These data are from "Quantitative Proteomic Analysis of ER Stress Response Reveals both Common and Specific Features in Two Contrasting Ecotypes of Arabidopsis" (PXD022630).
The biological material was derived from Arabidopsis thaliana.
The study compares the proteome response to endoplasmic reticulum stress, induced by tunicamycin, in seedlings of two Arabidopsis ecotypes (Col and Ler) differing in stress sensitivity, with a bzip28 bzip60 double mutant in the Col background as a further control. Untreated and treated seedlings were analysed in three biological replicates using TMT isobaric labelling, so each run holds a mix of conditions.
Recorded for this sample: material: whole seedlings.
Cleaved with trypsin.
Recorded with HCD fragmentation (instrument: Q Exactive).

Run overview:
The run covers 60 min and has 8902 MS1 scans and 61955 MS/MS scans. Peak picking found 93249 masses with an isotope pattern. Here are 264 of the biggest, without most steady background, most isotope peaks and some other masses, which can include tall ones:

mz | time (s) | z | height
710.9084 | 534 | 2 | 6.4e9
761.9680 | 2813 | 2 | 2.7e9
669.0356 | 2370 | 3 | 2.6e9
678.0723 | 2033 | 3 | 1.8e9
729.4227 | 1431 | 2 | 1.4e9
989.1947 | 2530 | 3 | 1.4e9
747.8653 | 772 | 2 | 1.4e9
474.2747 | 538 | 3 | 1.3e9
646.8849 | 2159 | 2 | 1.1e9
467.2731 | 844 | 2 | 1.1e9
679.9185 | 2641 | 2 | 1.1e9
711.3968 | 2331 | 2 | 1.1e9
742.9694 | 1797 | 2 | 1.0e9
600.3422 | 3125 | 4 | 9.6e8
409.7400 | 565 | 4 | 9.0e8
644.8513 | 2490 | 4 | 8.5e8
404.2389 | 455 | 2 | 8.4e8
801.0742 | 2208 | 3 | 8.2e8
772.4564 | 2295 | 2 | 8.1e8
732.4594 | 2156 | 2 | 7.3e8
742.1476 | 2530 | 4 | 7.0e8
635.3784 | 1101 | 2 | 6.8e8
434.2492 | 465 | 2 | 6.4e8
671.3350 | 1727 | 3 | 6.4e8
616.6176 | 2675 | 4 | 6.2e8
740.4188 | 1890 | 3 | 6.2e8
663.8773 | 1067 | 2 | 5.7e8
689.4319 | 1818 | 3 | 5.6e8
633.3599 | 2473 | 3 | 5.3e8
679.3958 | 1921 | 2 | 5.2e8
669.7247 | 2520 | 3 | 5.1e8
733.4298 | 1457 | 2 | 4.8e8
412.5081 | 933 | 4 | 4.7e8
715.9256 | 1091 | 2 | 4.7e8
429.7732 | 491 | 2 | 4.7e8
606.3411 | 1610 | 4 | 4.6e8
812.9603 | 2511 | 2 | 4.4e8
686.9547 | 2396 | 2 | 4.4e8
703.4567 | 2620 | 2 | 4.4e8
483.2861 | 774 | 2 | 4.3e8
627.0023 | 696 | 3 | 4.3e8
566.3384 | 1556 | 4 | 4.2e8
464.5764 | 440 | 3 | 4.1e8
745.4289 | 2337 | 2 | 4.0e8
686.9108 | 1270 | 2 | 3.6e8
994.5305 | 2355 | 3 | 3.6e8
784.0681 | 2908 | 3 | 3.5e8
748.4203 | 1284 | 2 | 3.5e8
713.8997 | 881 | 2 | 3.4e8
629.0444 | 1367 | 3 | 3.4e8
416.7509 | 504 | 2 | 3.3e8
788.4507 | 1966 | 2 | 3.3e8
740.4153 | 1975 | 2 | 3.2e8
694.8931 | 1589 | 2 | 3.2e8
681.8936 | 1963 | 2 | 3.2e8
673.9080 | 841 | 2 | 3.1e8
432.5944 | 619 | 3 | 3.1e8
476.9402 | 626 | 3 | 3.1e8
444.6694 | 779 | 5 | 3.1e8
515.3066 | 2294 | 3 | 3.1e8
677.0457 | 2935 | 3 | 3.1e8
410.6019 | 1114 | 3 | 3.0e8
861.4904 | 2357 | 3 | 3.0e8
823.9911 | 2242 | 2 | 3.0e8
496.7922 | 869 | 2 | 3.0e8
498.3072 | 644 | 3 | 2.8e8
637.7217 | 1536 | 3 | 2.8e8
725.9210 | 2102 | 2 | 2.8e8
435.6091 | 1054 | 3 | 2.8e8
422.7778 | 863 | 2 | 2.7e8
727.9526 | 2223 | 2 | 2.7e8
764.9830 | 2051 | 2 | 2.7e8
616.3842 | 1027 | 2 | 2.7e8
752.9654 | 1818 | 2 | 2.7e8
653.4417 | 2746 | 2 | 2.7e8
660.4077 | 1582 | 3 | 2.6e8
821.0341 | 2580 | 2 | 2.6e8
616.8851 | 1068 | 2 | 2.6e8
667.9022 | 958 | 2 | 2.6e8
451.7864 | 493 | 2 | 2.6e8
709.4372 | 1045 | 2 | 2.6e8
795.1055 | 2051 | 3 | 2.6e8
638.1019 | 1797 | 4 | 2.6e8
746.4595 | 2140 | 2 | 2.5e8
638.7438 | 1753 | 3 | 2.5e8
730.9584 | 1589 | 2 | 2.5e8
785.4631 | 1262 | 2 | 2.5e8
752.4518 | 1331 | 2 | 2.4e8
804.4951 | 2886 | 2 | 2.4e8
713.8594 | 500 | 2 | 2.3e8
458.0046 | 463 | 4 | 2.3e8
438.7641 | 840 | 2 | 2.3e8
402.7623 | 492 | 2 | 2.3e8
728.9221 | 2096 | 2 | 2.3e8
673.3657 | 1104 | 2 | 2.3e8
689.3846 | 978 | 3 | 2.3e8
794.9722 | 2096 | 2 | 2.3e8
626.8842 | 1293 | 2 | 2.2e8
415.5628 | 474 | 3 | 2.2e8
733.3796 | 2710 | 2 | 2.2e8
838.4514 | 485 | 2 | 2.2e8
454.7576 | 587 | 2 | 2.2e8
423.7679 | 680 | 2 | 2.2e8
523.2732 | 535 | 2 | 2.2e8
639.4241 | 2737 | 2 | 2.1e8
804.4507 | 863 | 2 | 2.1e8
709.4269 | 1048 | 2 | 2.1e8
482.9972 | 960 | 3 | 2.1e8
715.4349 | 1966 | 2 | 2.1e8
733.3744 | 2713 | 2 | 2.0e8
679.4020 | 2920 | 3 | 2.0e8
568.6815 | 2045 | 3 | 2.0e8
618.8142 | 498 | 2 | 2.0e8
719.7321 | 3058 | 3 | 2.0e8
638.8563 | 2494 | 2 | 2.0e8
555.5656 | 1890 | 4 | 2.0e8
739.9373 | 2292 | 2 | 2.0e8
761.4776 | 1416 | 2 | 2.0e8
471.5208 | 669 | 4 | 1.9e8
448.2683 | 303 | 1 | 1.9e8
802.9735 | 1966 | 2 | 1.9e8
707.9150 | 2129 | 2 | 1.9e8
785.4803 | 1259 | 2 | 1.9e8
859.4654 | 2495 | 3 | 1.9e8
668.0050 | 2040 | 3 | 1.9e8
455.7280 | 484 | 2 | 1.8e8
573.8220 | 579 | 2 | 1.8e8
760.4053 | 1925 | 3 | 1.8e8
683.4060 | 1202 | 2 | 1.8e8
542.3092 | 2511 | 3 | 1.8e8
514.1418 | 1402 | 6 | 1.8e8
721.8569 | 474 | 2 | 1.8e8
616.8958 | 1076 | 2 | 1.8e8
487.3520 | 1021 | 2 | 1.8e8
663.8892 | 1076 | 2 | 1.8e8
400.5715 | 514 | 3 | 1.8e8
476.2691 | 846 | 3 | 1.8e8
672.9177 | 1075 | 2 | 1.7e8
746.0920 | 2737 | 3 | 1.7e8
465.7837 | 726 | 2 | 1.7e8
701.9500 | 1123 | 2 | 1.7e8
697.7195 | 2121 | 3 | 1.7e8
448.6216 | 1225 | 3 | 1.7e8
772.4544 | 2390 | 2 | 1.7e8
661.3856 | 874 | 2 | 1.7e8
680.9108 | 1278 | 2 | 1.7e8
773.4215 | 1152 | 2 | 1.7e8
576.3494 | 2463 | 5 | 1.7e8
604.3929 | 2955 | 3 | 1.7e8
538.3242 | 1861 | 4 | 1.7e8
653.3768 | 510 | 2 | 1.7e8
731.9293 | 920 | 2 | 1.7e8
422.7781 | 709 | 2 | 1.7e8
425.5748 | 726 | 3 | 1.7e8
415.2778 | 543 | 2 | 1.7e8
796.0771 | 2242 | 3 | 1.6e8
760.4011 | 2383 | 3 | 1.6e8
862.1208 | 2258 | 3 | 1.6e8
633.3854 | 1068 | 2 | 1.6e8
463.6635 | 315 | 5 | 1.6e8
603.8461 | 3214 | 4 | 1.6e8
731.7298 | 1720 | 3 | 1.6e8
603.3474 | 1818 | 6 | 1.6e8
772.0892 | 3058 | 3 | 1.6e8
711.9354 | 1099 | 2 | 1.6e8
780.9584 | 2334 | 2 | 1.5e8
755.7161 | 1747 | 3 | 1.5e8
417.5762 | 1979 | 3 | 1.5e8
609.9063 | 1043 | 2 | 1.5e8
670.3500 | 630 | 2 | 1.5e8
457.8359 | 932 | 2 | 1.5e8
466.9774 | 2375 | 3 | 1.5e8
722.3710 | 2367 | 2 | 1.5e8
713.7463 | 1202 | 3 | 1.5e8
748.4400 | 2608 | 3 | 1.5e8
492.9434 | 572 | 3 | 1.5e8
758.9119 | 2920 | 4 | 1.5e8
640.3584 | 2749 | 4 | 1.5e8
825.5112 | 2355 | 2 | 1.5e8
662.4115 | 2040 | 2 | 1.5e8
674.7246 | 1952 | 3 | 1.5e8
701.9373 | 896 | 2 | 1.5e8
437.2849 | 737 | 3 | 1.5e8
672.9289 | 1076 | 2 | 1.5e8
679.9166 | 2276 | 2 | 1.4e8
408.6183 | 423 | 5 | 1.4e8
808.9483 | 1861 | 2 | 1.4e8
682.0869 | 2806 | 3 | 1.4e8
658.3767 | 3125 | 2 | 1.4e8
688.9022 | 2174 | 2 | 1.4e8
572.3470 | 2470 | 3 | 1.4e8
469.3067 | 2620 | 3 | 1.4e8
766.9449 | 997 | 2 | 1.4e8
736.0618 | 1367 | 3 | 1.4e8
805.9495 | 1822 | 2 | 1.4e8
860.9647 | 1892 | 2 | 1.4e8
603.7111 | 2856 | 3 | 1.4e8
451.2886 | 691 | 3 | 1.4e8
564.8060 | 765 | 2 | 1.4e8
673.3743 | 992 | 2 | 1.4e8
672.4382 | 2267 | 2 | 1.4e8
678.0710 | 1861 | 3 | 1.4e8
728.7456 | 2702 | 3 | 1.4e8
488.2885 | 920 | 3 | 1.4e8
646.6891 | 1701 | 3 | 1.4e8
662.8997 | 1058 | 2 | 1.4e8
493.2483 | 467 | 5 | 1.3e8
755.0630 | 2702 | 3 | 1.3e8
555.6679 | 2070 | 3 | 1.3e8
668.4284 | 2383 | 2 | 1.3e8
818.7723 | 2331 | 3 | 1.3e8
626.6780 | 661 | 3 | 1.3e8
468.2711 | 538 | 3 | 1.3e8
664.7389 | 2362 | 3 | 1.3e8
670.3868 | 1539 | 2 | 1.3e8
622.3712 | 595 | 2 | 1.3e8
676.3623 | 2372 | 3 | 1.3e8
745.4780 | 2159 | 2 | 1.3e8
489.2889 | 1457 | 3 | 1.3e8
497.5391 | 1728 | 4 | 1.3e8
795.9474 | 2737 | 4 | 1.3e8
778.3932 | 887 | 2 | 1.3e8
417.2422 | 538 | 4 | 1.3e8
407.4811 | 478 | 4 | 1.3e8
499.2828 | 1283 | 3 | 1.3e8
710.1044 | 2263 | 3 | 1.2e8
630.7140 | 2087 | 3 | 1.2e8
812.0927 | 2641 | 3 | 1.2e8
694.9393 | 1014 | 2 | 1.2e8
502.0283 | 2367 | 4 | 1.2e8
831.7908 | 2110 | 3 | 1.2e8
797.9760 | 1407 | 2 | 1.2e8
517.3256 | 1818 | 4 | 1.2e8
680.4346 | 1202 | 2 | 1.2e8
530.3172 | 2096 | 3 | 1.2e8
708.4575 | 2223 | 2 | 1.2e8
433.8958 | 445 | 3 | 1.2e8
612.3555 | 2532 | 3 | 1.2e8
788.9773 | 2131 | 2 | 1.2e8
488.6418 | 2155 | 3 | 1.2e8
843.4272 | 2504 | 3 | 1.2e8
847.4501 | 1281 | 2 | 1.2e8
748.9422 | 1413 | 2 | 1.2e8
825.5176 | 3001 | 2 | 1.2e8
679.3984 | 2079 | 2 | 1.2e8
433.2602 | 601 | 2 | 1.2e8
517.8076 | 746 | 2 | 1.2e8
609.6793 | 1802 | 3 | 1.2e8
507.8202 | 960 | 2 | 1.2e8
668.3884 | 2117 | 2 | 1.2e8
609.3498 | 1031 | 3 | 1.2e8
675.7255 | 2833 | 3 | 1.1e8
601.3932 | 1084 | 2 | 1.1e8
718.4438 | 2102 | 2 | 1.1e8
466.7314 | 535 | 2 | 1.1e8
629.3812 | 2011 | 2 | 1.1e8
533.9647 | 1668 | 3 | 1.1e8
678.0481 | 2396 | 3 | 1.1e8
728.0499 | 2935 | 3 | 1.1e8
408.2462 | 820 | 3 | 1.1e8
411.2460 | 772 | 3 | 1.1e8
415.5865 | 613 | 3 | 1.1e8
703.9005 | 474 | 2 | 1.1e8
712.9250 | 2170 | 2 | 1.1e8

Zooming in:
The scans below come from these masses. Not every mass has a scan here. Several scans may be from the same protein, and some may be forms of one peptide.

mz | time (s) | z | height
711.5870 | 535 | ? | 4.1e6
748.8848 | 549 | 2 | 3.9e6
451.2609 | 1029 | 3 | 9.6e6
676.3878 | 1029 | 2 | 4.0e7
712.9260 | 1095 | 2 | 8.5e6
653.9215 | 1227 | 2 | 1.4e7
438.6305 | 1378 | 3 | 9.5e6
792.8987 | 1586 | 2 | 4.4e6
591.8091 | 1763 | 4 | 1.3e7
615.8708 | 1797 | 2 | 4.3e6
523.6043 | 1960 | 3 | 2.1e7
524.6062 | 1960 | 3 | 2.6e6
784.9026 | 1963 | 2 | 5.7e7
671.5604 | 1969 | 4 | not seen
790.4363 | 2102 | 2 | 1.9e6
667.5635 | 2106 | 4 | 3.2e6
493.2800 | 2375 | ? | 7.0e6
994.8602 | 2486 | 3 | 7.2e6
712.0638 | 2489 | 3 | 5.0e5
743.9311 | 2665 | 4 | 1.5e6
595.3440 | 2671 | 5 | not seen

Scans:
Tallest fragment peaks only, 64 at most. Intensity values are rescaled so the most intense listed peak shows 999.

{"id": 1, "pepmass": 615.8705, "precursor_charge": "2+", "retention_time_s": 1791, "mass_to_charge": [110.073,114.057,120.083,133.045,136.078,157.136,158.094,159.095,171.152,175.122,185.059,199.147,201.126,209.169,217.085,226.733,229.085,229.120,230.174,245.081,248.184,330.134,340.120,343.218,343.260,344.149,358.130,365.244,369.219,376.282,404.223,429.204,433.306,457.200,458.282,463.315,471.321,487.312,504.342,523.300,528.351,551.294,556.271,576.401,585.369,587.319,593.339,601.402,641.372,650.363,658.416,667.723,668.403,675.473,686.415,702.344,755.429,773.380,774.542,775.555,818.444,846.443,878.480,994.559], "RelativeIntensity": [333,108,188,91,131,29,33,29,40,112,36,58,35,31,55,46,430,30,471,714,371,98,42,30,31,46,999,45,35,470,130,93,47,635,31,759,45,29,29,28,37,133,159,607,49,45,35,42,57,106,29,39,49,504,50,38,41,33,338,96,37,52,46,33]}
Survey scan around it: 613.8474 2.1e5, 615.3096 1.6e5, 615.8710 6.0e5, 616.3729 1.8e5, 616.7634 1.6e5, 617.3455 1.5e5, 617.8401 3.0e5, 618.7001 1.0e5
Sequence: [Acetyl]-ADEVVVISK[TMT6plex]
Probability: 0.99
Peak assignments:
m/z 114.057: b1
m/z 171.152: int. VV-CO
m/z 199.147: int. VV
m/z 201.126: int. IS
m/z 217.085: int. DE-CO
m/z 229.085: b2
m/z 229.120: int. EV
m/z 230.174: whole tag
m/z 245.081: int. DE
m/z 330.134: a3
m/z 340.120: b3-H2O
m/z 344.149: int. DEV
m/z 358.130: b3
m/z 376.282: y1
m/z 429.204: a4
m/z 457.200: b4
m/z 463.315: y2
m/z 556.271: b5
m/z 576.401: y3
m/z 675.473: y4
m/z 774.542: y5
m/z 775.555: y5 isotope

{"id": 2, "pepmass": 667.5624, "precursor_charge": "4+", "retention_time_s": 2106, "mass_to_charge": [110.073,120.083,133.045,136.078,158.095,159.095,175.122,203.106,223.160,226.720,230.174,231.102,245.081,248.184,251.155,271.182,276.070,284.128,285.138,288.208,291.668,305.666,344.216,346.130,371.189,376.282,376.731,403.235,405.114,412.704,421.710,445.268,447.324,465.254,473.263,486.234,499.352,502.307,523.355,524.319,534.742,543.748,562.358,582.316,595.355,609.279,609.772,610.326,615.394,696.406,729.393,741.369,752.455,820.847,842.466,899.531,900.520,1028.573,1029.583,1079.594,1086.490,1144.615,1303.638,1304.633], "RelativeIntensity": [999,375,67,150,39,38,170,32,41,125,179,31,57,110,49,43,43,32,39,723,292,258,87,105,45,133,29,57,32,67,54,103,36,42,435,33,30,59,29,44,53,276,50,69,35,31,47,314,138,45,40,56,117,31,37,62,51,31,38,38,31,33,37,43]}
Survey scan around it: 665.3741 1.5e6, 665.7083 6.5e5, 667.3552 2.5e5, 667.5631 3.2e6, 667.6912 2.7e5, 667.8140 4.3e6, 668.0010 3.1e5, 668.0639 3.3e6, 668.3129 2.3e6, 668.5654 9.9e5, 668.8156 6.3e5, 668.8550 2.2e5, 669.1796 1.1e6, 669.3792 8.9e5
Sequence: [TMT6plex]-NEHMTEDMFC[Carbamidomethyl]DEFHLVDLR
Probability: 0.99
Peak assignments:
m/z 110.073: Imm-H
m/z 120.083: Imm-F
m/z 133.045: Imm-C(cam)
m/z 158.095: y1-NH3
m/z 175.122: y1
m/z 203.106: int. TE-CO
m/z 223.160: int. HL-CO
m/z 230.174: whole tag
m/z 231.102: int. TE
m/z 245.081: int. ED
m/z 251.155: int. HL
m/z 271.182: y2-NH3
m/z 276.070: int. C[Carbamidomethyl]D
m/z 285.138: int. FH
m/z 288.208: y2
m/z 305.666: b3(2+)
m/z 344.216: b1
m/z 346.130: int. TED
m/z 371.189: b4(2+)
m/z 376.731: y6(2+)
m/z 403.235: y3
m/z 405.114: int. C[Carbamidomethyl]DE
m/z 412.704: b5-H2O(2+)
m/z 421.710: b5(2+)
m/z 445.268: a2
m/z 465.254: int. HLVD
m/z 473.263: b2
m/z 486.234: b6(2+)
m/z 502.307: y4
m/z 534.742: b7-H2O(2+)
m/z 543.748: b7(2+)
m/z 609.279: b8(2+)
m/z 610.326: b3
m/z 615.394: y5
m/z 741.369: b4
m/z 752.455: y6
m/z 899.531: y7
m/z 900.520: y7 isotope
m/z 1028.573: y8
m/z 1029.583: y8 isotope
m/z 1086.490: b7
m/z 1303.638: y10
m/z 1304.633: y10 isotope

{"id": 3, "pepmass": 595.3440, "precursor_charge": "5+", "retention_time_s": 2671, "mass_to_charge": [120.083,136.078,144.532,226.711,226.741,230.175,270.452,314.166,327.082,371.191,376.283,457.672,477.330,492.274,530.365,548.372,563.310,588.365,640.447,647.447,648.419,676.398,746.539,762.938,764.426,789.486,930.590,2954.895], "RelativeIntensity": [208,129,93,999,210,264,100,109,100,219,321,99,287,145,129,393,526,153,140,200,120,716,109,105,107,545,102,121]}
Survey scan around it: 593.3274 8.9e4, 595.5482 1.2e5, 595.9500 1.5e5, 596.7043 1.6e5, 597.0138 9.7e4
Sequence: [TMT6plex]-FDAILPPGTGAIM[Oxidation]AVGASQPSVVATK[TMT6plex]
Probability: 0.90
Peak assignments:
m/z 120.083: Imm-F
m/z 230.175: whole tag
m/z 376.283: y1
m/z 477.330: y2
m/z 492.274: b2
m/z 530.365: y3-H2O
m/z 548.372: y3
m/z 563.310: b3
m/z 647.447: y4
m/z 676.398: b4
m/z 789.486: b5
m/z 930.590: y7

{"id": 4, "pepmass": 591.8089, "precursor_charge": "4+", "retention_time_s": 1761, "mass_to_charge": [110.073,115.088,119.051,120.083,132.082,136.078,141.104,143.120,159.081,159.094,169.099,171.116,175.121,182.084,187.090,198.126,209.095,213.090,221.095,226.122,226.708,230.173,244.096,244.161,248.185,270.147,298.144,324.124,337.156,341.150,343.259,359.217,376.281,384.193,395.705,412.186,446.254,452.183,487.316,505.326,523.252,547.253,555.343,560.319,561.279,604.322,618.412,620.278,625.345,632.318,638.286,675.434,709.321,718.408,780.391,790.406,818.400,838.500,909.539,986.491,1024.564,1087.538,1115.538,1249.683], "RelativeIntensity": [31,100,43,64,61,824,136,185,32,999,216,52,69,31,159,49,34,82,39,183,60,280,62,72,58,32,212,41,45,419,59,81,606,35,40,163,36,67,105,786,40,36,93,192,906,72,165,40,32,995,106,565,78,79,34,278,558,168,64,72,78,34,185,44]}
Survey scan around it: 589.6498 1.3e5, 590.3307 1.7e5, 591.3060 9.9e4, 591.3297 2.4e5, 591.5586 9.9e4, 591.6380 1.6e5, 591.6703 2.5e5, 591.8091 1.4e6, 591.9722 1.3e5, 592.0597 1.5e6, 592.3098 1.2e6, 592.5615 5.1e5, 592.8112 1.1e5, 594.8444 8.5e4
Sequence: [TMT6plex]-ESDAWPAEPQDAYGLEK[TMT6plex]
Probability: 0.99
Peak assignments:
m/z 136.078: Imm-Y
m/z 141.104: int. PA-CO
m/z 143.120: int. GL-CO
m/z 159.094: Imm-W
m/z 169.099: int. PA
m/z 171.116: int. GL
m/z 198.126: int. PQ-CO
m/z 221.095: int. YG
m/z 226.122: int. PQ
m/z 230.173: whole tag
m/z 244.096: int. QD
m/z 244.161: y2-H2O(2+)
m/z 298.144: int. PAE
m/z 341.150: int. PQD
m/z 359.217: b1
m/z 376.281: y1
m/z 412.186: int. PQDA
m/z 446.254: b2
m/z 487.316: y2-H2O
m/z 505.326: y2
m/z 523.252: int. PAEPQ
m/z 561.279: b3
m/z 604.322: a4
m/z 618.412: y3
m/z 625.345: y9(2+)
m/z 632.318: b4
m/z 638.286: int. PAEPQD
m/z 675.434: y4
m/z 790.406: a5
m/z 818.400: b5
m/z 838.500: y5
m/z 909.539: y6
m/z 986.491: b7
m/z 1024.564: y7
m/z 1087.538: a8
m/z 1115.538: b8
m/z 1249.683: y9

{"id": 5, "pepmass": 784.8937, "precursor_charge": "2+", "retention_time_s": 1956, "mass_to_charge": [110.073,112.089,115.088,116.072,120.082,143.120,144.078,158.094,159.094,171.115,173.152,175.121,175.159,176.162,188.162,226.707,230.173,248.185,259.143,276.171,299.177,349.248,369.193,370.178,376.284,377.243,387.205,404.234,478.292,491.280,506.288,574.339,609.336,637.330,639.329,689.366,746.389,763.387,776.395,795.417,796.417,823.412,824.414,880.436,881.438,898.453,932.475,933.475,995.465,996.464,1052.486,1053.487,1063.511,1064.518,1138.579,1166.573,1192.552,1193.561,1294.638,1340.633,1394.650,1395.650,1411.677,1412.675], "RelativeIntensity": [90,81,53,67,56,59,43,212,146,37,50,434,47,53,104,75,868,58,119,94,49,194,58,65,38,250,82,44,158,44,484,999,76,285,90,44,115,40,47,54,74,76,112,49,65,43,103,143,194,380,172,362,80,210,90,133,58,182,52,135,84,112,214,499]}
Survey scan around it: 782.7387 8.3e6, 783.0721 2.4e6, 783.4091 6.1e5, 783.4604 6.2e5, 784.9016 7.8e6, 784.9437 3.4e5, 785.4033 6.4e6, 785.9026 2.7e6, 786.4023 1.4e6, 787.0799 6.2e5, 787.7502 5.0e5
Sequence: [TMT6plex]-FEMWGDGLQTR
Probability: 0.99
Peak assignments:
m/z 112.089: Imm-R-NH3
m/z 120.082: Imm-F
m/z 143.120: int. GL-CO
m/z 158.094: y1-NH3
m/z 159.094: Imm-W
m/z 171.115: int. GL
m/z 175.121: y1
m/z 230.173: whole tag
m/z 259.143: y2-NH3
m/z 276.171: y2
m/z 299.177: int. GLQ
m/z 349.248: a1
m/z 377.243: b1
m/z 387.205: y3-NH3
m/z 404.234: y3
m/z 478.292: a2
m/z 506.288: b2
m/z 574.339: y5
m/z 609.336: a3
m/z 637.330: b3
m/z 689.366: y6
m/z 746.389: y7
m/z 776.395: prec-NH3(2+)
m/z 795.417: a4
m/z 823.412: b4
m/z 880.436: b5
m/z 932.475: y8
m/z 995.465: b6
m/z 1052.486: b7
m/z 1063.511: y9
m/z 1192.552: y10

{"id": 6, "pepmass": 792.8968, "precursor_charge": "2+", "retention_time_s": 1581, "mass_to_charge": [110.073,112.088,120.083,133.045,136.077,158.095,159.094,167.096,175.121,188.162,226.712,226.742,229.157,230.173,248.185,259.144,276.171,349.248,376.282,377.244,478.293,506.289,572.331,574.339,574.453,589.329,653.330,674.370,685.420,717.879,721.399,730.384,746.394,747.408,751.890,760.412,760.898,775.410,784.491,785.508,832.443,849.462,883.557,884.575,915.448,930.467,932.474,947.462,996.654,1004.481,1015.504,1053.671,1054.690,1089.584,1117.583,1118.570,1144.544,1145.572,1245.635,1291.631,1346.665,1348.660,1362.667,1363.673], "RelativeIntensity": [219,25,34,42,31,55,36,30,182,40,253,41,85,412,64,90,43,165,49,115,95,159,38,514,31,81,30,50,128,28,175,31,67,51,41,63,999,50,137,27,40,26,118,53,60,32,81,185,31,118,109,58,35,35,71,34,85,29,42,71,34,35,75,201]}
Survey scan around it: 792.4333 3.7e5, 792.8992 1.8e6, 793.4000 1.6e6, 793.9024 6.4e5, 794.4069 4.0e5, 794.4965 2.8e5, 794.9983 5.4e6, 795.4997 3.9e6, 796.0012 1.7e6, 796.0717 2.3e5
Compared with scan 5, the neutral mass is about 16.01 Da heavier. The peaks in common include scan 5's b1, b2, y1, y2, y5, y7 and y8. Moved by the same mass: that scan's b3 to 653.330.
Sequence: [TMT6plex]-FEM[Oxidation]WGDGLQTR
Probability: 0.99
Peak assignments:
m/z 112.088: Imm-R-NH3
m/z 120.083: Imm-F
m/z 158.095: y1-NH3
m/z 159.094: Imm-W
m/z 175.121: y1
m/z 230.173: whole tag
m/z 259.144: y2-NH3
m/z 276.171: y2
m/z 349.248: a1
m/z 377.244: b1
m/z 478.293: a2
m/z 506.289: b2
m/z 574.339: y5
m/z 589.329: b3-CH4SO
m/z 653.330: b3
m/z 746.394: y7
m/z 747.408: y7 isotope
m/z 760.898: prec-CH4SO(2+)
m/z 775.410: b4-CH4SO
m/z 832.443: b5-CH4SO
m/z 915.448: y8-NH3
m/z 932.474: y8
m/z 947.462: b6-CH4SO
m/z 1004.481: b7-CH4SO
m/z 1015.504: y9-CH4SO
m/z 1117.583: b8-CH4SO
m/z 1118.570: b8-CH4SO isotope
m/z 1144.544: y10-CH4SO
m/z 1245.635: b9-CH4SO
m/z 1346.665: b10-CH4SO

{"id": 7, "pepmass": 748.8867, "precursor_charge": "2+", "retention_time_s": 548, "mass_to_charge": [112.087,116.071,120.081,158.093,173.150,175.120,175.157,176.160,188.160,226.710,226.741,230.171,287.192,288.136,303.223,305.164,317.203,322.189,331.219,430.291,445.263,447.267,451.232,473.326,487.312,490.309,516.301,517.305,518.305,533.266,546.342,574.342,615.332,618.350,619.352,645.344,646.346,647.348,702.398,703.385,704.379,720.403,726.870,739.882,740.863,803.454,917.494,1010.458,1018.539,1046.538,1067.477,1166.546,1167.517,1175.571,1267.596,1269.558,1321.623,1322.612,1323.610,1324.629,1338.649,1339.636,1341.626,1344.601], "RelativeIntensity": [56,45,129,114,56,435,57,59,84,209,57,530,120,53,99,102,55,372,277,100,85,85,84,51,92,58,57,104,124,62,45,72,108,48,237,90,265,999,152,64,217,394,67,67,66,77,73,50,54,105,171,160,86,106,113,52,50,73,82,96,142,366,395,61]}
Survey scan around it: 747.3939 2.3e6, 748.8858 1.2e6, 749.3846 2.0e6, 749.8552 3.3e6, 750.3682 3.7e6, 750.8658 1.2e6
Sequence: [TMT6plex]-TVGSQTNEEFR
Probability: 0.99
Peak assignments:
m/z 112.087: Imm-R-NH3
m/z 120.081: Imm-F
m/z 158.093: y1-NH3
m/z 175.120: y1
m/z 230.171: whole tag
m/z 303.223: a1
m/z 305.164: y2-NH3
m/z 322.189: y2
m/z 331.219: b1
m/z 430.291: b2
m/z 451.232: y3
m/z 487.312: b3
m/z 546.342: a4
m/z 574.342: b4
m/z 702.398: b5
m/z 739.882: prec-H2O(2+)
m/z 803.454: b6
m/z 917.494: b7
m/z 1010.458: y8
m/z 1018.539: a8
m/z 1046.538: b8
m/z 1067.477: y9
m/z 1166.546: y10
m/z 1175.571: b9

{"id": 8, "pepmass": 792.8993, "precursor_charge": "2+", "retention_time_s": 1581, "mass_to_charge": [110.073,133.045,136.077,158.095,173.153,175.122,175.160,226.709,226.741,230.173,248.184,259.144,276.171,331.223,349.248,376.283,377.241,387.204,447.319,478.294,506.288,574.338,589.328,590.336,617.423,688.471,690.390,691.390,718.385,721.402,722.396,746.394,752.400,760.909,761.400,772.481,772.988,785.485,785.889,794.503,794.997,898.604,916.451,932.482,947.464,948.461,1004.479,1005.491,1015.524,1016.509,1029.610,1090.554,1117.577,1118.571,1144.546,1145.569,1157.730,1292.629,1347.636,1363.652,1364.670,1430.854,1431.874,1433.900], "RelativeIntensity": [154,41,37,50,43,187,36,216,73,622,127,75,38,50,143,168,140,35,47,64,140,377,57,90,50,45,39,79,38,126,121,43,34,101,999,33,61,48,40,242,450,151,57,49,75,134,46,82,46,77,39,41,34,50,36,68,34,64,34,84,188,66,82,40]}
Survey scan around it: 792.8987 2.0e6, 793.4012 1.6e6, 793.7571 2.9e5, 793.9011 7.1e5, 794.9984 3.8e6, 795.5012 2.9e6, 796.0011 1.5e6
The same precursor as scan 6 and at about the same time. Recurring here: that scan's b1, b2, y1, y2, y5, y7 and y8.
Sequence: [TMT6plex]-FEM[Oxidation]WGDGLQTR
Probability: 0.99
Peak assignments:
m/z 158.095: y1-NH3
m/z 175.122: y1
m/z 230.173: whole tag
m/z 259.144: y2-NH3
m/z 276.171: y2
m/z 349.248: a1
m/z 377.241: b1
m/z 387.204: y3-NH3
m/z 478.294: a2
m/z 506.288: b2
m/z 574.338: y5
m/z 589.328: b3-CH4SO
m/z 746.394: y7
m/z 760.909: prec-CH4SO(2+)
m/z 932.482: y8
m/z 947.464: b6-CH4SO
m/z 1004.479: b7-CH4SO
m/z 1015.524: y9-CH4SO
m/z 1117.577: b8-CH4SO
m/z 1144.546: y10-CH4SO

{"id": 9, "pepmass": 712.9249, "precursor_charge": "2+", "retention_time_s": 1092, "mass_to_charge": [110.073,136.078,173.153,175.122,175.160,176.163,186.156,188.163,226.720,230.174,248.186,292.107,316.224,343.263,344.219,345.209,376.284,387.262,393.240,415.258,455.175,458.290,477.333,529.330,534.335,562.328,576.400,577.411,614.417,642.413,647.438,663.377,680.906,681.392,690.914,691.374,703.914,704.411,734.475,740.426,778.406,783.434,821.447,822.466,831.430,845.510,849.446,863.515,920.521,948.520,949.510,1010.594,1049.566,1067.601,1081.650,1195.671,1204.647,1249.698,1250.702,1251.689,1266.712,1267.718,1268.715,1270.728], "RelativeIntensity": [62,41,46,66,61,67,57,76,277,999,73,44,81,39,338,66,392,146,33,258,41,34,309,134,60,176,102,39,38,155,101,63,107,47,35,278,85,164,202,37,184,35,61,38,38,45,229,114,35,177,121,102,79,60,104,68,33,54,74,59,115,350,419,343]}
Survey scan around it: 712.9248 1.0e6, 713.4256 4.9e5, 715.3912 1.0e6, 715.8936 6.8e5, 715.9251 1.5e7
Sequence: [TMT6plex]-NAFESAVTK[TMT6plex]
Probability: 0.99
Peak assignments:
m/z 230.174: whole tag
m/z 316.224: a1
m/z 344.219: b1
m/z 376.284: y1
m/z 387.262: a2
m/z 415.258: b2
m/z 477.333: y2
m/z 534.335: a3
m/z 562.328: b3
m/z 576.400: y3
m/z 577.411: y3 isotope
m/z 647.438: y4
m/z 663.377: a4
m/z 691.374: b4
m/z 703.914: prec-H2O(2+)
m/z 704.411: prec-NH3(2+)
m/z 734.475: y5
m/z 778.406: b5
m/z 821.447: a6
m/z 831.430: b6-H2O
m/z 845.510: y6-H2O
m/z 849.446: b6
m/z 863.515: y6
m/z 920.521: a7
m/z 948.520: b7
m/z 949.510: b7 isotope
m/z 1010.594: y7
m/z 1049.566: b8

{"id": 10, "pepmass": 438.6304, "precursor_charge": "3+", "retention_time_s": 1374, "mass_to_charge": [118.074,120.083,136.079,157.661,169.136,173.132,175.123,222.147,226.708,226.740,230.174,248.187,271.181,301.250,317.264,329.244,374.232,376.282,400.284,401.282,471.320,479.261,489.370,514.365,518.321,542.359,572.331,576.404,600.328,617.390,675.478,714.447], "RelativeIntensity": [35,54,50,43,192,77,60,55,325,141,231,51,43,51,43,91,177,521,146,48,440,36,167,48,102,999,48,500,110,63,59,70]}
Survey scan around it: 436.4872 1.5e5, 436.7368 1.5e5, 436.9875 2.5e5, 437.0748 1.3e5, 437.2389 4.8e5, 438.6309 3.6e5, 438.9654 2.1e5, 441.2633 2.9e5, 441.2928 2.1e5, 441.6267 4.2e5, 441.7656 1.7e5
Sequence: [TMT6plex]-VAAAPVSIK[TMT6plex]
Probability: 0.99
Peak assignments:
m/z 230.174: whole tag
m/z 301.250: a1
m/z 329.244: b1
m/z 376.282: y1
m/z 400.284: b2
m/z 401.282: b2 isotope
m/z 471.320: b3
m/z 489.370: y2
m/z 514.365: a4
m/z 542.359: b4
m/z 576.404: y3
m/z 675.478: y4

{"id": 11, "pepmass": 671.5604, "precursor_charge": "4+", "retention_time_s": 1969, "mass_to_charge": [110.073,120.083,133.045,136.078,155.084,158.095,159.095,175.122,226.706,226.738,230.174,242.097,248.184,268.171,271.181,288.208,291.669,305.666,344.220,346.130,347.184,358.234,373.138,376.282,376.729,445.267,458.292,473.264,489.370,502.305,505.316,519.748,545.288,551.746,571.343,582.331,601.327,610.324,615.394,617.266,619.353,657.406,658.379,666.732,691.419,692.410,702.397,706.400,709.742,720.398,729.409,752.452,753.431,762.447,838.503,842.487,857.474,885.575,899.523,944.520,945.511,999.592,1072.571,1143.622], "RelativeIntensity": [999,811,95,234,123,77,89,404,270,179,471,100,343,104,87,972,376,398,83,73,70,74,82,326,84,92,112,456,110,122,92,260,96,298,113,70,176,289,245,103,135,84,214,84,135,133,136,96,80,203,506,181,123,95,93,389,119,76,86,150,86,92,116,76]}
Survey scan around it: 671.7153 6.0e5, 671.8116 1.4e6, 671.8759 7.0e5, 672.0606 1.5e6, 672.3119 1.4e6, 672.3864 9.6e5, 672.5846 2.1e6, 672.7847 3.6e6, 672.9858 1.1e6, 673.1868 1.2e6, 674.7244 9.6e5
Against scan 2, this peptide measures about 15.99 Da heavier. Shared peaks include that scan's b3(2+), y1, y2, y4, y5, y6, y6(2+) and y7. Moved by the same mass, divided by the ion's charge: that scan's b7(2+) to 551.746, b8(2+) to 617.266.
Sequence: [TMT6plex]-NEHM[Oxidation]TEDMFC[Carbamidomethyl]DEFHLVDLR
Probability: 0.90
Close rivals: [TMT6plex]-NEHMTEDM[Oxidation]FC[Carbamidomethyl]DEFHLVDLR, 0.10
The site of the modification is ambiguous.
Peak assignments (best match):
m/z 110.073: Imm-H
m/z 120.083: Imm-F
m/z 133.045: Imm-C(cam)
m/z 158.095: y1-NH3
m/z 175.122: y1
m/z 230.174: whole tag
m/z 271.181: y2-NH3
m/z 288.208: y2
m/z 305.666: b3(2+)
m/z 344.220: b1
m/z 346.130: int. TED
m/z 376.729: y6(2+)
m/z 445.267: a2
m/z 473.264: b2
m/z 502.305: y4
m/z 551.746: b7(2+)
m/z 582.331: a3
m/z 610.324: b3
m/z 615.394: y5
m/z 617.266: b8(2+)
m/z 752.452: y6
m/z 899.523: y7

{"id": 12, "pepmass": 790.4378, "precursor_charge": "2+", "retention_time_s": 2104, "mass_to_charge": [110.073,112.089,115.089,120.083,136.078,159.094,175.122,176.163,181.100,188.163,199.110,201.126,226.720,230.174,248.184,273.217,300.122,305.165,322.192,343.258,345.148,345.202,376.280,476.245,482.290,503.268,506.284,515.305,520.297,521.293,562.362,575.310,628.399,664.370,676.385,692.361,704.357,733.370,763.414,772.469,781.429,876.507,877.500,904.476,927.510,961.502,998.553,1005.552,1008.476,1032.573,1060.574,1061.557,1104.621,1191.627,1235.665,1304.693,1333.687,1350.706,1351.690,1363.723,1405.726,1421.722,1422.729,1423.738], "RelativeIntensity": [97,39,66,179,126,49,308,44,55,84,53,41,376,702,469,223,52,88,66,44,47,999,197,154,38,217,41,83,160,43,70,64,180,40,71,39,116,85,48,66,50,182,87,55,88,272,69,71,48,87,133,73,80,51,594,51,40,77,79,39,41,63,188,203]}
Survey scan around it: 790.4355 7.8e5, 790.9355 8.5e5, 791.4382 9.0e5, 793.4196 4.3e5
Sequence: [TMT6plex]-N[Deamidated]MVESLGVPTFR
Probability: 0.99
Peak assignments:
m/z 112.089: Imm-R-NH3
m/z 120.083: Imm-F
m/z 175.122: y1
m/z 181.100: int. PT-H2O
m/z 199.110: int. PT
m/z 201.126: int. SL
m/z 230.174: whole tag
m/z 305.165: y2-NH3
m/z 322.192: y2
m/z 345.202: b1
m/z 476.245: b2
m/z 520.297: y4
m/z 521.293: y4 isotope
m/z 575.310: b3
m/z 676.385: y6
m/z 704.357: b4
m/z 781.429: prec-H2O(2+)
m/z 876.507: y8
m/z 877.500: y8 isotope
m/z 904.476: b6
m/z 961.502: b7
m/z 1005.552: y9
m/z 1032.573: a8
m/z 1060.574: b8
m/z 1104.621: y10
m/z 1235.665: y11
m/z 1405.726: b11

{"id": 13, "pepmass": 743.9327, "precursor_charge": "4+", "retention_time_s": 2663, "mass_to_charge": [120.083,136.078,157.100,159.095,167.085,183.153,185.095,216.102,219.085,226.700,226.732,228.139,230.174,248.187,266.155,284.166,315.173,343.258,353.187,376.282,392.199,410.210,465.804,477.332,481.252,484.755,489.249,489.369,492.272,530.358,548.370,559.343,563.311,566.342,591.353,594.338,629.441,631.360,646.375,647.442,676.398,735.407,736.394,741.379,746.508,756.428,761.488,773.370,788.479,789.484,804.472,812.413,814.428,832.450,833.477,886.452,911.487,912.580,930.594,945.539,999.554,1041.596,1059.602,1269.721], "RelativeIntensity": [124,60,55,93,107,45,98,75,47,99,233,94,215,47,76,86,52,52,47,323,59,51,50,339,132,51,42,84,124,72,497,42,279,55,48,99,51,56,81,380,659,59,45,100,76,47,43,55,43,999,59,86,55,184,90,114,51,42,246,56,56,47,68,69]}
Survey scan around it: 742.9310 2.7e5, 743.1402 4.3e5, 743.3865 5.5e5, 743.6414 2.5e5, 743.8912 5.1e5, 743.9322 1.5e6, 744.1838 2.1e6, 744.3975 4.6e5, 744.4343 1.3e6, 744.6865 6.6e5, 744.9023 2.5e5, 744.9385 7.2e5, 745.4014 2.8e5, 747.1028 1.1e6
The same neutral mass as scan 3, at another charge and at about the same time. Shared peaks include scan 3's b3, b4, b5, y1, y2, y3, y4 and y7.
Sequence: [TMT6plex]-FDAILPPGTGAIM[Oxidation]AVGASQPSVVATK[TMT6plex]
Probability: 0.90
Peak assignments:
m/z 120.083: Imm-F
m/z 157.100: int. VG
m/z 167.085: int. PS-H2O
m/z 185.095: int. PS
m/z 216.102: int. SQ
m/z 219.085: int. M[Oxidation]A
m/z 228.139: int. AVG
m/z 230.174: whole tag
m/z 266.155: int. PSV-H2O
m/z 284.166: int. PSV
m/z 315.173: int. VGAS
m/z 353.187: int. PPGT
m/z 376.282: y1
m/z 410.210: int. PPGTG
m/z 465.804: y7(2+)
m/z 477.332: y2
m/z 481.252: int. PPGTGA
m/z 492.272: b2
m/z 530.358: y3-H2O
m/z 548.370: y3
m/z 563.311: b3
m/z 647.442: y4
m/z 676.398: b4
m/z 746.508: y5
m/z 761.488: a5
m/z 789.484: b5
m/z 912.580: y7-H2O
m/z 930.594: y7
m/z 1269.721: b11

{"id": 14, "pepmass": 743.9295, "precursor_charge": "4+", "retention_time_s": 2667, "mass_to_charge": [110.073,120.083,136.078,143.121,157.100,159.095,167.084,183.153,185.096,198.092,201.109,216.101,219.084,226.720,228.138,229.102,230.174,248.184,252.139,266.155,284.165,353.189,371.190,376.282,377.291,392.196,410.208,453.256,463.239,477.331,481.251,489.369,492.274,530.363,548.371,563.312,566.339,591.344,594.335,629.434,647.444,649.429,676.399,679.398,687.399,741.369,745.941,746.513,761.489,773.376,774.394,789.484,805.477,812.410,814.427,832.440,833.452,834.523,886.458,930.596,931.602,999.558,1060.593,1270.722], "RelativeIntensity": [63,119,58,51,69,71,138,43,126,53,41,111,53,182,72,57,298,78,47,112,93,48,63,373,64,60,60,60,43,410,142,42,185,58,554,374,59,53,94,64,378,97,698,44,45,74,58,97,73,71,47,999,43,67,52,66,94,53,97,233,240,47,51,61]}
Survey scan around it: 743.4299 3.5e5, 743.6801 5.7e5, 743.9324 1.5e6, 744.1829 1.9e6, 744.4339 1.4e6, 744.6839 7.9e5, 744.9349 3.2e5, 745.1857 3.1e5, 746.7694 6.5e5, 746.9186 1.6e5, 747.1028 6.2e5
The same neutral mass as scan 3, in a different charge state and at about the same time. Shared peaks include scan 3's b3, b4, b5, y1, y2, y3, y4 and y7.
Sequence: [TMT6plex]-FDAILPPGTGAIM[Oxidation]AVGASQPSVVATK[TMT6plex]
Probability: 0.90
Peak assignments:
m/z 120.083: Imm-F
m/z 157.100: int. VG
m/z 167.084: int. PS-H2O
m/z 185.096: int. PS
m/z 198.092: int. SQ-H2O
m/z 216.101: int. SQ
m/z 219.084: int. M[Oxidation]A
m/z 228.138: int. AVG
m/z 230.174: whole tag
m/z 252.139: int. PPG
m/z 266.155: int. PSV-H2O
m/z 284.165: int. PSV
m/z 353.189: int. PPGT
m/z 376.282: y1
m/z 377.291: y1 isotope
m/z 410.208: int. PPGTG
m/z 477.331: y2
m/z 481.251: int. PPGTGA
m/z 492.274: b2
m/z 530.363: y3-H2O
m/z 548.371: y3
m/z 563.312: b3
m/z 629.434: y4-H2O
m/z 647.444: y4
m/z 676.399: b4
m/z 746.513: y5
m/z 761.489: a5
m/z 789.484: b5
m/z 930.596: y7
m/z 931.602: y7 isotope

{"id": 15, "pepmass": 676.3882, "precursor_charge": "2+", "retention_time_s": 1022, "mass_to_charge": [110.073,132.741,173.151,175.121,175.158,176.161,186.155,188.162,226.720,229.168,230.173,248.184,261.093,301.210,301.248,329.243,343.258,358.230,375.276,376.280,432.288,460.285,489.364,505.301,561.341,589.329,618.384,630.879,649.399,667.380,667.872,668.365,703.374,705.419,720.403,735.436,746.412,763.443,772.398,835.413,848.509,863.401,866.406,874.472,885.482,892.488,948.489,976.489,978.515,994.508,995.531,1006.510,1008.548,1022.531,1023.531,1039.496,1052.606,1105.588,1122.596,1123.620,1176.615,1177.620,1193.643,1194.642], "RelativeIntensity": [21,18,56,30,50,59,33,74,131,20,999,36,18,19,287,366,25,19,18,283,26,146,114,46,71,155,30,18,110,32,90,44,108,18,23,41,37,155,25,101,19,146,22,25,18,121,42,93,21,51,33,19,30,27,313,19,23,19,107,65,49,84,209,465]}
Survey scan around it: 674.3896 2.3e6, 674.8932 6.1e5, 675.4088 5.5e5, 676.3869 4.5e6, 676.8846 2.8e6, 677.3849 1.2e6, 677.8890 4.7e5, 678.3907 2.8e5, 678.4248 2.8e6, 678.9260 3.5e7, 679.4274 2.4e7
Sequence: [TMT6plex]-VMENC[Carbamidomethyl]LK[TMT6plex]
Probability: 0.99
Peak assignments:
m/z 230.173: whole tag
m/z 261.093: int. ME
m/z 301.248: a1
m/z 329.243: b1
m/z 376.280: y1
m/z 432.288: a2
m/z 460.285: b2
m/z 489.364: y2
m/z 589.329: b3
m/z 649.399: y3
m/z 667.380: prec-H2O(2+)
m/z 667.872: prec-NH3(2+)
m/z 668.365: prec-NH3(2+) isotope
m/z 703.374: b4
m/z 746.412: y4-NH3
m/z 763.443: y4
m/z 835.413: a5
m/z 863.401: b5
m/z 874.472: y5-H2O
m/z 892.488: y5
m/z 948.489: a6
m/z 976.489: b6
m/z 1006.510: y6-NH3
m/z 1023.531: y6

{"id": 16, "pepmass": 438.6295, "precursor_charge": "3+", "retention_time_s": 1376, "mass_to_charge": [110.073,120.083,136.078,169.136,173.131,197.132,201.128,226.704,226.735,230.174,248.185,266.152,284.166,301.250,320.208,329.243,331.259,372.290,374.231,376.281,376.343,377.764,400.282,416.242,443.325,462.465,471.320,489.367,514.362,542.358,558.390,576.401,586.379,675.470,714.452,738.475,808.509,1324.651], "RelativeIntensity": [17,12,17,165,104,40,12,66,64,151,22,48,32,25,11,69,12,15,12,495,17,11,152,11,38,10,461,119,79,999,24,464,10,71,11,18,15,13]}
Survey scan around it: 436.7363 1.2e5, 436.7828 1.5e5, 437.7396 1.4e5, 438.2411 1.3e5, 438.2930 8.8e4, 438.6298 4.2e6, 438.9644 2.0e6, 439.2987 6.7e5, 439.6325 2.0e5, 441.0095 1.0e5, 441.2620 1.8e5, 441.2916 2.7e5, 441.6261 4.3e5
Same precursor as scan 10 and at about the same time. The peaks in common include that scan's b1, b2, b3, b4, y1, y2, y3 and y4.
Sequence: [TMT6plex]-VAAAPVSIK[TMT6plex]
Probability: 0.99
Peak assignments:
m/z 169.136: int. PV-CO
m/z 173.131: int. SI-CO
m/z 197.132: int. PV
m/z 201.128: int. SI
m/z 230.174: whole tag
m/z 266.152: int. PVS-H2O
m/z 284.166: int. PVS
m/z 301.250: a1
m/z 329.243: b1
m/z 372.290: a2
m/z 376.281: y1
m/z 377.764: y5-H2O(2+)
m/z 400.282: b2
m/z 443.325: a3
m/z 471.320: b3
m/z 489.367: y2
m/z 514.362: a4
m/z 542.358: b4
m/z 558.390: y3-H2O
m/z 576.401: y3
m/z 675.470: y4
m/z 738.475: b6

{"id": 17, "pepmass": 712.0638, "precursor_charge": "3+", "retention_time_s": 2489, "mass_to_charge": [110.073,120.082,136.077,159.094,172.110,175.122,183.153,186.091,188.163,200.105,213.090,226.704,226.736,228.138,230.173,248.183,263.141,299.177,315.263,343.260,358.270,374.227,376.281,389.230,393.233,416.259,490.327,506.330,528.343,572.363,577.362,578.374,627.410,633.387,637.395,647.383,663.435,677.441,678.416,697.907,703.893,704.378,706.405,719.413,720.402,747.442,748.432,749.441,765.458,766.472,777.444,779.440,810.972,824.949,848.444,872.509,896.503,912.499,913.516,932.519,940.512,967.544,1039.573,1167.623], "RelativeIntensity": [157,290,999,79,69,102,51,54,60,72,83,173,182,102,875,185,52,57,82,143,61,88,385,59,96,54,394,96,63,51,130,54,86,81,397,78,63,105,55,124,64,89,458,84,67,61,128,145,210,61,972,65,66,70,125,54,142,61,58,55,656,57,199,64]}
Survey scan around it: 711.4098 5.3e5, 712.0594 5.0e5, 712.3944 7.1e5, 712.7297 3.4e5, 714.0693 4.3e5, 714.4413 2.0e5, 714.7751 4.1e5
Sequence: [TMT6plex]-YLAEAYVQAMQFNK[TMT6plex]
Probability: 0.99
Peak assignments:
m/z 120.082: Imm-F
m/z 136.077: Imm-Y
m/z 172.110: int. QA-CO
m/z 200.105: int. QA
m/z 228.138: int. VQ
m/z 230.173: whole tag
m/z 263.141: int. YV
m/z 299.177: int. VQA
m/z 358.270: y1-H2O
m/z 376.281: y1
m/z 393.233: b1
m/z 490.327: y2
m/z 506.330: b2
m/z 577.362: b3
m/z 578.374: b3 isotope
m/z 637.395: y3
m/z 678.416: a4
m/z 706.405: b4
m/z 747.442: y4-H2O
m/z 748.432: y4-NH3
m/z 749.441: a5
m/z 765.458: y4
m/z 766.472: y4 isotope
m/z 777.444: b5
m/z 896.503: y5
m/z 940.512: b6
m/z 967.544: y6
m/z 1039.573: b7
m/z 1167.623: b8

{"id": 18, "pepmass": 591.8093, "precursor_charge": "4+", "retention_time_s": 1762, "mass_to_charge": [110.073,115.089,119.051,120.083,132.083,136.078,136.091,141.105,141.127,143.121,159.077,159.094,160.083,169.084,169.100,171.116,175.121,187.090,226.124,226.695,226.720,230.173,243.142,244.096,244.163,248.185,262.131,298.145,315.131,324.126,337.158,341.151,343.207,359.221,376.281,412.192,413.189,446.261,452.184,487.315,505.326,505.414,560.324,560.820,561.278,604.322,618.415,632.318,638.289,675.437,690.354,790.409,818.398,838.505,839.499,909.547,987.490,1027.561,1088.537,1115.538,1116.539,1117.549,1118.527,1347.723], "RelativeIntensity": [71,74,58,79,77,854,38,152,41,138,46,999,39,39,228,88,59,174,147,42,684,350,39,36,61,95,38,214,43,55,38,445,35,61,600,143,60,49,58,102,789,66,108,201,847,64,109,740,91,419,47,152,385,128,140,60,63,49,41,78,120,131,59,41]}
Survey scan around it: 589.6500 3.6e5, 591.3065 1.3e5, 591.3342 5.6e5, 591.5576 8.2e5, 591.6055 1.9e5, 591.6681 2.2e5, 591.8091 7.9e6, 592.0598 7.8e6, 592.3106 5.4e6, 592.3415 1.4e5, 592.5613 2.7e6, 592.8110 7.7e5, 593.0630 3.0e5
Same precursor as scan 4 and at about the same time. Shared peaks include scan 4's b5, b8, y1, y2, y3, y4, y5 and y6.
Sequence: [TMT6plex]-ESDAWPAEPQDAYGLEK[TMT6plex]
Probability: 0.99
Peak assignments:
m/z 136.078: Imm-Y
m/z 141.105: int. PA-CO
m/z 143.121: int. GL-CO
m/z 159.094: Imm-W
m/z 169.100: int. PA
m/z 171.116: int. GL
m/z 226.124: int. PQ
m/z 230.173: whole tag
m/z 243.142: int. LE
m/z 244.096: int. QD
m/z 244.163: y2-H2O(2+)
m/z 298.145: int. PAE
m/z 315.131: int. QDA
m/z 341.151: int. PQD
m/z 359.221: b1
m/z 376.281: y1
m/z 412.192: int. PQDA
m/z 413.189: int. PQDA isotope
m/z 446.261: b2
m/z 487.315: y2-H2O
m/z 505.326: y2
m/z 561.278: b3
m/z 604.322: a4
m/z 618.415: y3
m/z 632.318: b4
m/z 638.289: int. PAEPQD
m/z 675.437: y4
m/z 790.409: a5
m/z 818.398: b5
m/z 838.505: y5
m/z 909.547: y6
m/z 1115.538: b8

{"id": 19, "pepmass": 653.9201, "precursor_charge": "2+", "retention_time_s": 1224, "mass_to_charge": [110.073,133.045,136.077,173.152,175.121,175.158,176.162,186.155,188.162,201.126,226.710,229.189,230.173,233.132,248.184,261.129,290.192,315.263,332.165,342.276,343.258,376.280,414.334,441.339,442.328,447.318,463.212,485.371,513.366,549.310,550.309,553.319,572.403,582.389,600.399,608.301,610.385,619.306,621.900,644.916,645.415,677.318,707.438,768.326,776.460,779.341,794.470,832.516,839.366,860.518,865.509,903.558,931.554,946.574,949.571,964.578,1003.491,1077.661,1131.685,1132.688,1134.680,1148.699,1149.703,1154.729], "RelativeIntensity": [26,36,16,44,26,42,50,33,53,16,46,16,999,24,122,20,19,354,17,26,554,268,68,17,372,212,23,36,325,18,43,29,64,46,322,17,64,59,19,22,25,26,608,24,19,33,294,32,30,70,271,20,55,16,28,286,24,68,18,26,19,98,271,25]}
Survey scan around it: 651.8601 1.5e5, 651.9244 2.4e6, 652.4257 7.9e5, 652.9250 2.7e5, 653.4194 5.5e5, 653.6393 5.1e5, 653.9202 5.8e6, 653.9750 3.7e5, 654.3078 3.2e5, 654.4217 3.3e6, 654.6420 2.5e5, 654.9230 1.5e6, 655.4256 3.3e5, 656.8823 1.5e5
Sequence: [TMT6plex]-IVASPYAK[TMT6plex]
Probability: 0.99
Peak assignments:
m/z 136.077: Imm-Y
m/z 230.173: whole tag
m/z 233.132: int. PY-CO
m/z 261.129: int. PY
m/z 315.263: a1
m/z 332.165: int. PYA
m/z 343.258: b1
m/z 376.280: y1
m/z 414.334: a2
m/z 442.328: b2
m/z 447.318: y2
m/z 485.371: a3
m/z 513.366: b3
m/z 572.403: a4
m/z 582.389: b4-H2O
m/z 600.399: b4
m/z 610.385: y3
m/z 644.916: prec-H2O(2+)
m/z 645.415: prec-H2O(2+) isotope
m/z 707.438: y4
m/z 776.460: y5-H2O
m/z 794.470: y5
m/z 832.516: a6
m/z 860.518: b6
m/z 865.509: y6
m/z 903.558: a7
m/z 931.554: b7
m/z 946.574: y7-H2O
m/z 964.578: y7
Probable second peptide in the scan: [TMT6plex]-M[Oxidation]SGSC[Carbamidomethyl]ALDLC[Carbamidomethyl]GVAC[Carbamidomethyl]GR [z=3] - y1 175.121, y4 463.212, b4 608.301, y6 619.306, b5 768.326, y7 779.341, b6 839.366

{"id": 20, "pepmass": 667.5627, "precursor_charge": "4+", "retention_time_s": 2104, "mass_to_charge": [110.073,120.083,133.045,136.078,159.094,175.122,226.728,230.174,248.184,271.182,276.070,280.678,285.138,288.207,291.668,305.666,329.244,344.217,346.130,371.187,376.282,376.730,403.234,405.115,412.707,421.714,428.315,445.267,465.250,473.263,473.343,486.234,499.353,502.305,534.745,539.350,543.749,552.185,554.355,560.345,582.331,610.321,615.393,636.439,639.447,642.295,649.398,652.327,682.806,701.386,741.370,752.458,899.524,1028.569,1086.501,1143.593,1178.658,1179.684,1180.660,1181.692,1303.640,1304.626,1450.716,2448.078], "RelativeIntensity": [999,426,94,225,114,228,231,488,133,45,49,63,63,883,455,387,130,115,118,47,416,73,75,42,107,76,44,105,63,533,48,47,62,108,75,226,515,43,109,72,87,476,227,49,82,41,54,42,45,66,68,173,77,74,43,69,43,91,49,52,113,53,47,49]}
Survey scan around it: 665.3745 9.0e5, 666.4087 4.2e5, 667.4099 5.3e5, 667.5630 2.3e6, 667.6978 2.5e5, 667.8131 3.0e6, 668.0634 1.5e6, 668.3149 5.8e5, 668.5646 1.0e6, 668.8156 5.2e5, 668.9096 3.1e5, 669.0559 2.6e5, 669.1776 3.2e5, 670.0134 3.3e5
The same precursor as scan 2 and at about the same time. Shared peaks include scan 2's y3, y4, y5, y6, y6(2+), y7, y8 and y10.
Sequence: [TMT6plex]-NEHMTEDMFC[Carbamidomethyl]DEFHLVDLR
Probability: 0.99
Peak assignments:
m/z 110.073: Imm-H
m/z 120.083: Imm-F
m/z 133.045: Imm-C(cam)
m/z 175.122: y1
m/z 230.174: whole tag
m/z 271.182: y2-NH3
m/z 276.070: int. C[Carbamidomethyl]D
m/z 285.138: int. FH
m/z 288.207: y2
m/z 305.666: b3(2+)
m/z 344.217: b1
m/z 346.130: int. TED
m/z 371.187: b4(2+)
m/z 376.730: y6(2+)
m/z 403.234: y3
m/z 405.115: int. C[Carbamidomethyl]DE
m/z 412.707: b5-H2O(2+)
m/z 421.714: b5(2+)
m/z 445.267: a2
m/z 465.250: int. HLVD
m/z 473.263: b2
m/z 486.234: b6(2+)
m/z 502.305: y4
m/z 534.745: b7-H2O(2+)
m/z 543.749: b7(2+)
m/z 552.185: int. FC[Carbamidomethyl]DE
m/z 582.331: a3
m/z 610.321: b3
m/z 615.393: y5
m/z 652.327: y10(2+)
m/z 682.806: b9(2+)
m/z 741.370: b4
m/z 752.458: y6
m/z 899.524: y7
m/z 1028.569: y8
m/z 1086.501: b7
m/z 1143.593: y9
m/z 1303.640: y10
m/z 1304.626: y10 isotope
m/z 1450.716: y11

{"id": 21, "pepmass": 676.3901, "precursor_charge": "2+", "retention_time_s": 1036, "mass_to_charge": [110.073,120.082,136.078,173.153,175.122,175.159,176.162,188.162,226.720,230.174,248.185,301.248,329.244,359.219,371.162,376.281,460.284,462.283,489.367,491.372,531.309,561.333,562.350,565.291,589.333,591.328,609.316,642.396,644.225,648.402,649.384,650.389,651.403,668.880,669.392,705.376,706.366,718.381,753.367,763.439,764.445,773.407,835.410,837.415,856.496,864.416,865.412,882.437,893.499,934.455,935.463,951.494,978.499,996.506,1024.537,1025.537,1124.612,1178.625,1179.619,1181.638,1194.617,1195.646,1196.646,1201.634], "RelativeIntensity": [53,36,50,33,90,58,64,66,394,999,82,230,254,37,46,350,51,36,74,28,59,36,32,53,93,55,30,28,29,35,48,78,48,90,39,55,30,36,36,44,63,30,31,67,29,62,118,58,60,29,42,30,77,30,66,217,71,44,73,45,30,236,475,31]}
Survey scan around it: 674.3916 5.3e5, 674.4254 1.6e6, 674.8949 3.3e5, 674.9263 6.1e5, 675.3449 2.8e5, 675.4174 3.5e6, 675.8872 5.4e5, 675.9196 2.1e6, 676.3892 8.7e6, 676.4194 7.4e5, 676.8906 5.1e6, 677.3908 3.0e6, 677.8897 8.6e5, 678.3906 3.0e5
Same precursor as scan 15 and at about the same time. Recurring here: that scan's b1, b2, b3, y1, y2, y3 and y4.
Sequence: [TMT6plex]-VMENC[Carbamidomethyl]LK[TMT6plex]
Probability: 0.99
Peak assignments:
m/z 230.174: whole tag
m/z 301.248: a1
m/z 329.244: b1
m/z 376.281: y1
m/z 460.284: b2
m/z 489.367: y2
m/z 561.333: a3
m/z 589.333: b3
m/z 649.384: y3
m/z 763.439: y4

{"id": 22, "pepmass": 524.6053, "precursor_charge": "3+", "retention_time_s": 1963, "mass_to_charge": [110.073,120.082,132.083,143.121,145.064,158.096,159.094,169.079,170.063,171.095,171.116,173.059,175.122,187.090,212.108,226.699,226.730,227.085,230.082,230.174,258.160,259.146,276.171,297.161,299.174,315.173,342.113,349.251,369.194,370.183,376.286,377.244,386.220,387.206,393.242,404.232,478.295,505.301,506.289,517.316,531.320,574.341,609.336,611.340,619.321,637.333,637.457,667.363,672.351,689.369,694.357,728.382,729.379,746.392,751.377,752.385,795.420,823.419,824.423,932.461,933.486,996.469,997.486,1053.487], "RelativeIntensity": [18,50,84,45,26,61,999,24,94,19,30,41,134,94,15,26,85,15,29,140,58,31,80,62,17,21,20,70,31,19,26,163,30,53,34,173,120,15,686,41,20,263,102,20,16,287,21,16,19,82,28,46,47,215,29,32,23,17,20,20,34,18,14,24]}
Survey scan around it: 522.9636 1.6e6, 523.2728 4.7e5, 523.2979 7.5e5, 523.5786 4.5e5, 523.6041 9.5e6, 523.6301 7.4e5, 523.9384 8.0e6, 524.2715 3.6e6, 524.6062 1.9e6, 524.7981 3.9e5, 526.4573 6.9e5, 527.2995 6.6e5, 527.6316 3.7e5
Sequence: [TMT6plex]-FEMWGDGLQTR isolated at M+3
Probability: 0.99
Peak assignments:
m/z 120.082: Imm-F
m/z 143.121: int. GL-CO
m/z 145.064: int. GD-CO
m/z 158.096: y1-NH3
m/z 159.094: Imm-W
m/z 171.116: int. GL
m/z 173.059: int. GD
m/z 175.122: y1
m/z 230.082: int. GDG
m/z 230.174: whole tag
m/z 258.160: y2-H2O
m/z 259.146: y2-NH3
m/z 276.171: y2
m/z 299.174: int. GLQ
m/z 349.251: a1
m/z 377.244: b1
m/z 386.220: y3-H2O
m/z 387.206: y3-NH3
m/z 404.232: y3
m/z 478.295: a2
m/z 506.289: b2
m/z 517.316: y4
m/z 574.341: y5
m/z 609.336: a3
m/z 619.321: b3-H2O
m/z 637.333: b3
m/z 689.369: y6
m/z 728.382: y7-H2O
m/z 729.379: y7-H2O isotope
m/z 746.392: y7
m/z 795.420: a4
m/z 823.419: b4
m/z 824.423: b4 isotope

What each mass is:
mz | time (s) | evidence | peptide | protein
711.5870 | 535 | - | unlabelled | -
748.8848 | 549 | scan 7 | [TMT6plex]-TVGSQTNEEFR | HXXXD-type acyl-transferase family protein (A0A5S9YI09)
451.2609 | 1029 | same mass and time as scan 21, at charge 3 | [TMT6plex]-VMENC[Carbamidomethyl]LK[TMT6plex] | At5g28840
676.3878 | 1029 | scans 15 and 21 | [TMT6plex]-VMENC[Carbamidomethyl]LK[TMT6plex] | At5g28840
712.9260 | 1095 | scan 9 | [TMT6plex]-NAFESAVTK[TMT6plex] | KLCR1
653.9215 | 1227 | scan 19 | [TMT6plex]-IVASPYAK[TMT6plex] | EMB3003
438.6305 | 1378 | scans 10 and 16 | [TMT6plex]-VAAAPVSIK[TMT6plex] | EMB3003
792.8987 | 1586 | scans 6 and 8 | [TMT6plex]-FEM[Oxidation]WGDGLQTR | At5g28840
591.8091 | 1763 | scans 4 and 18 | [TMT6plex]-ESDAWPAEPQDAYGLEK[TMT6plex] | At5g28840
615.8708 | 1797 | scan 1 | [Acetyl]-ADEVVVISK[TMT6plex] | HXXXD-type acyl-transferase family protein (A0A5S9YI09)
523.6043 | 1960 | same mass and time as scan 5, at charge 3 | [TMT6plex]-FEMWGDGLQTR | At5g28840
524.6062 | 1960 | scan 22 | [TMT6plex]-FEMWGDGLQTR isolated at M+3 | At5g28840
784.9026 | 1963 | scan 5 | [TMT6plex]-FEMWGDGLQTR | At5g28840
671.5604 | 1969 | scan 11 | [TMT6plex]-NEHM[Oxidation]TEDMFC[Carbamidomethyl]DEFHLVDLR (site uncertain) | At5g28840
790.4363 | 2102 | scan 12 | [TMT6plex]-N[Deamidated]MVESLGVPTFR | EMB3003
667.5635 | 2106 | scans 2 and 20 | [TMT6plex]-NEHMTEDMFC[Carbamidomethyl]DEFHLVDLR | At5g28840
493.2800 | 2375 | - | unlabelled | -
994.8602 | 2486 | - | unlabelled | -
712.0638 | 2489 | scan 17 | [TMT6plex]-YLAEAYVQAMQFNK[TMT6plex] | KLCR1
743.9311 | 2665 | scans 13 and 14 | [TMT6plex]-FDAILPPGTGAIM[Oxidation]AVGASQPSVVATK[TMT6plex] | EMB3003
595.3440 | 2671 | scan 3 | [TMT6plex]-FDAILPPGTGAIM[Oxidation]AVGASQPSVVATK[TMT6plex] | EMB3003

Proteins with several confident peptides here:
- Scans 1 and 7: 2 peptides of HXXXD-type acyl-transferase family protein (At5g67150, A0A5S9YI09). These scans cover residues 2-10 and 343-353 of its 448 residues.
- Scans 2, 4, 5, 6, 8, 11, 15, 18, 20, 21 and 22: 4 peptides of GDP-mannose 3,5-epimerase (At5g28840, Q93VR3). These scans cover residues 62-87, 162-178 and 233-243 of its 377 residues.
- Scans 3, 10, 12, 13, 14, 16 and 19: 4 peptides of Dihydrolipoyllysine-residue acetyltransferase component 5 of pyruvate dehydrogenase complex, chloroplastic (EMB3003, Q9C8P0). These scans cover residues 158-166, 183-190, 259-270 and 395-420 of its 465 residues.
- Scans 9 and 17: 2 peptides of Protein KINESIN LIGHT CHAIN-RELATED 1 (KLCR1, O81629). These scans cover residues 230-243 and 454-462 of its 609 residues.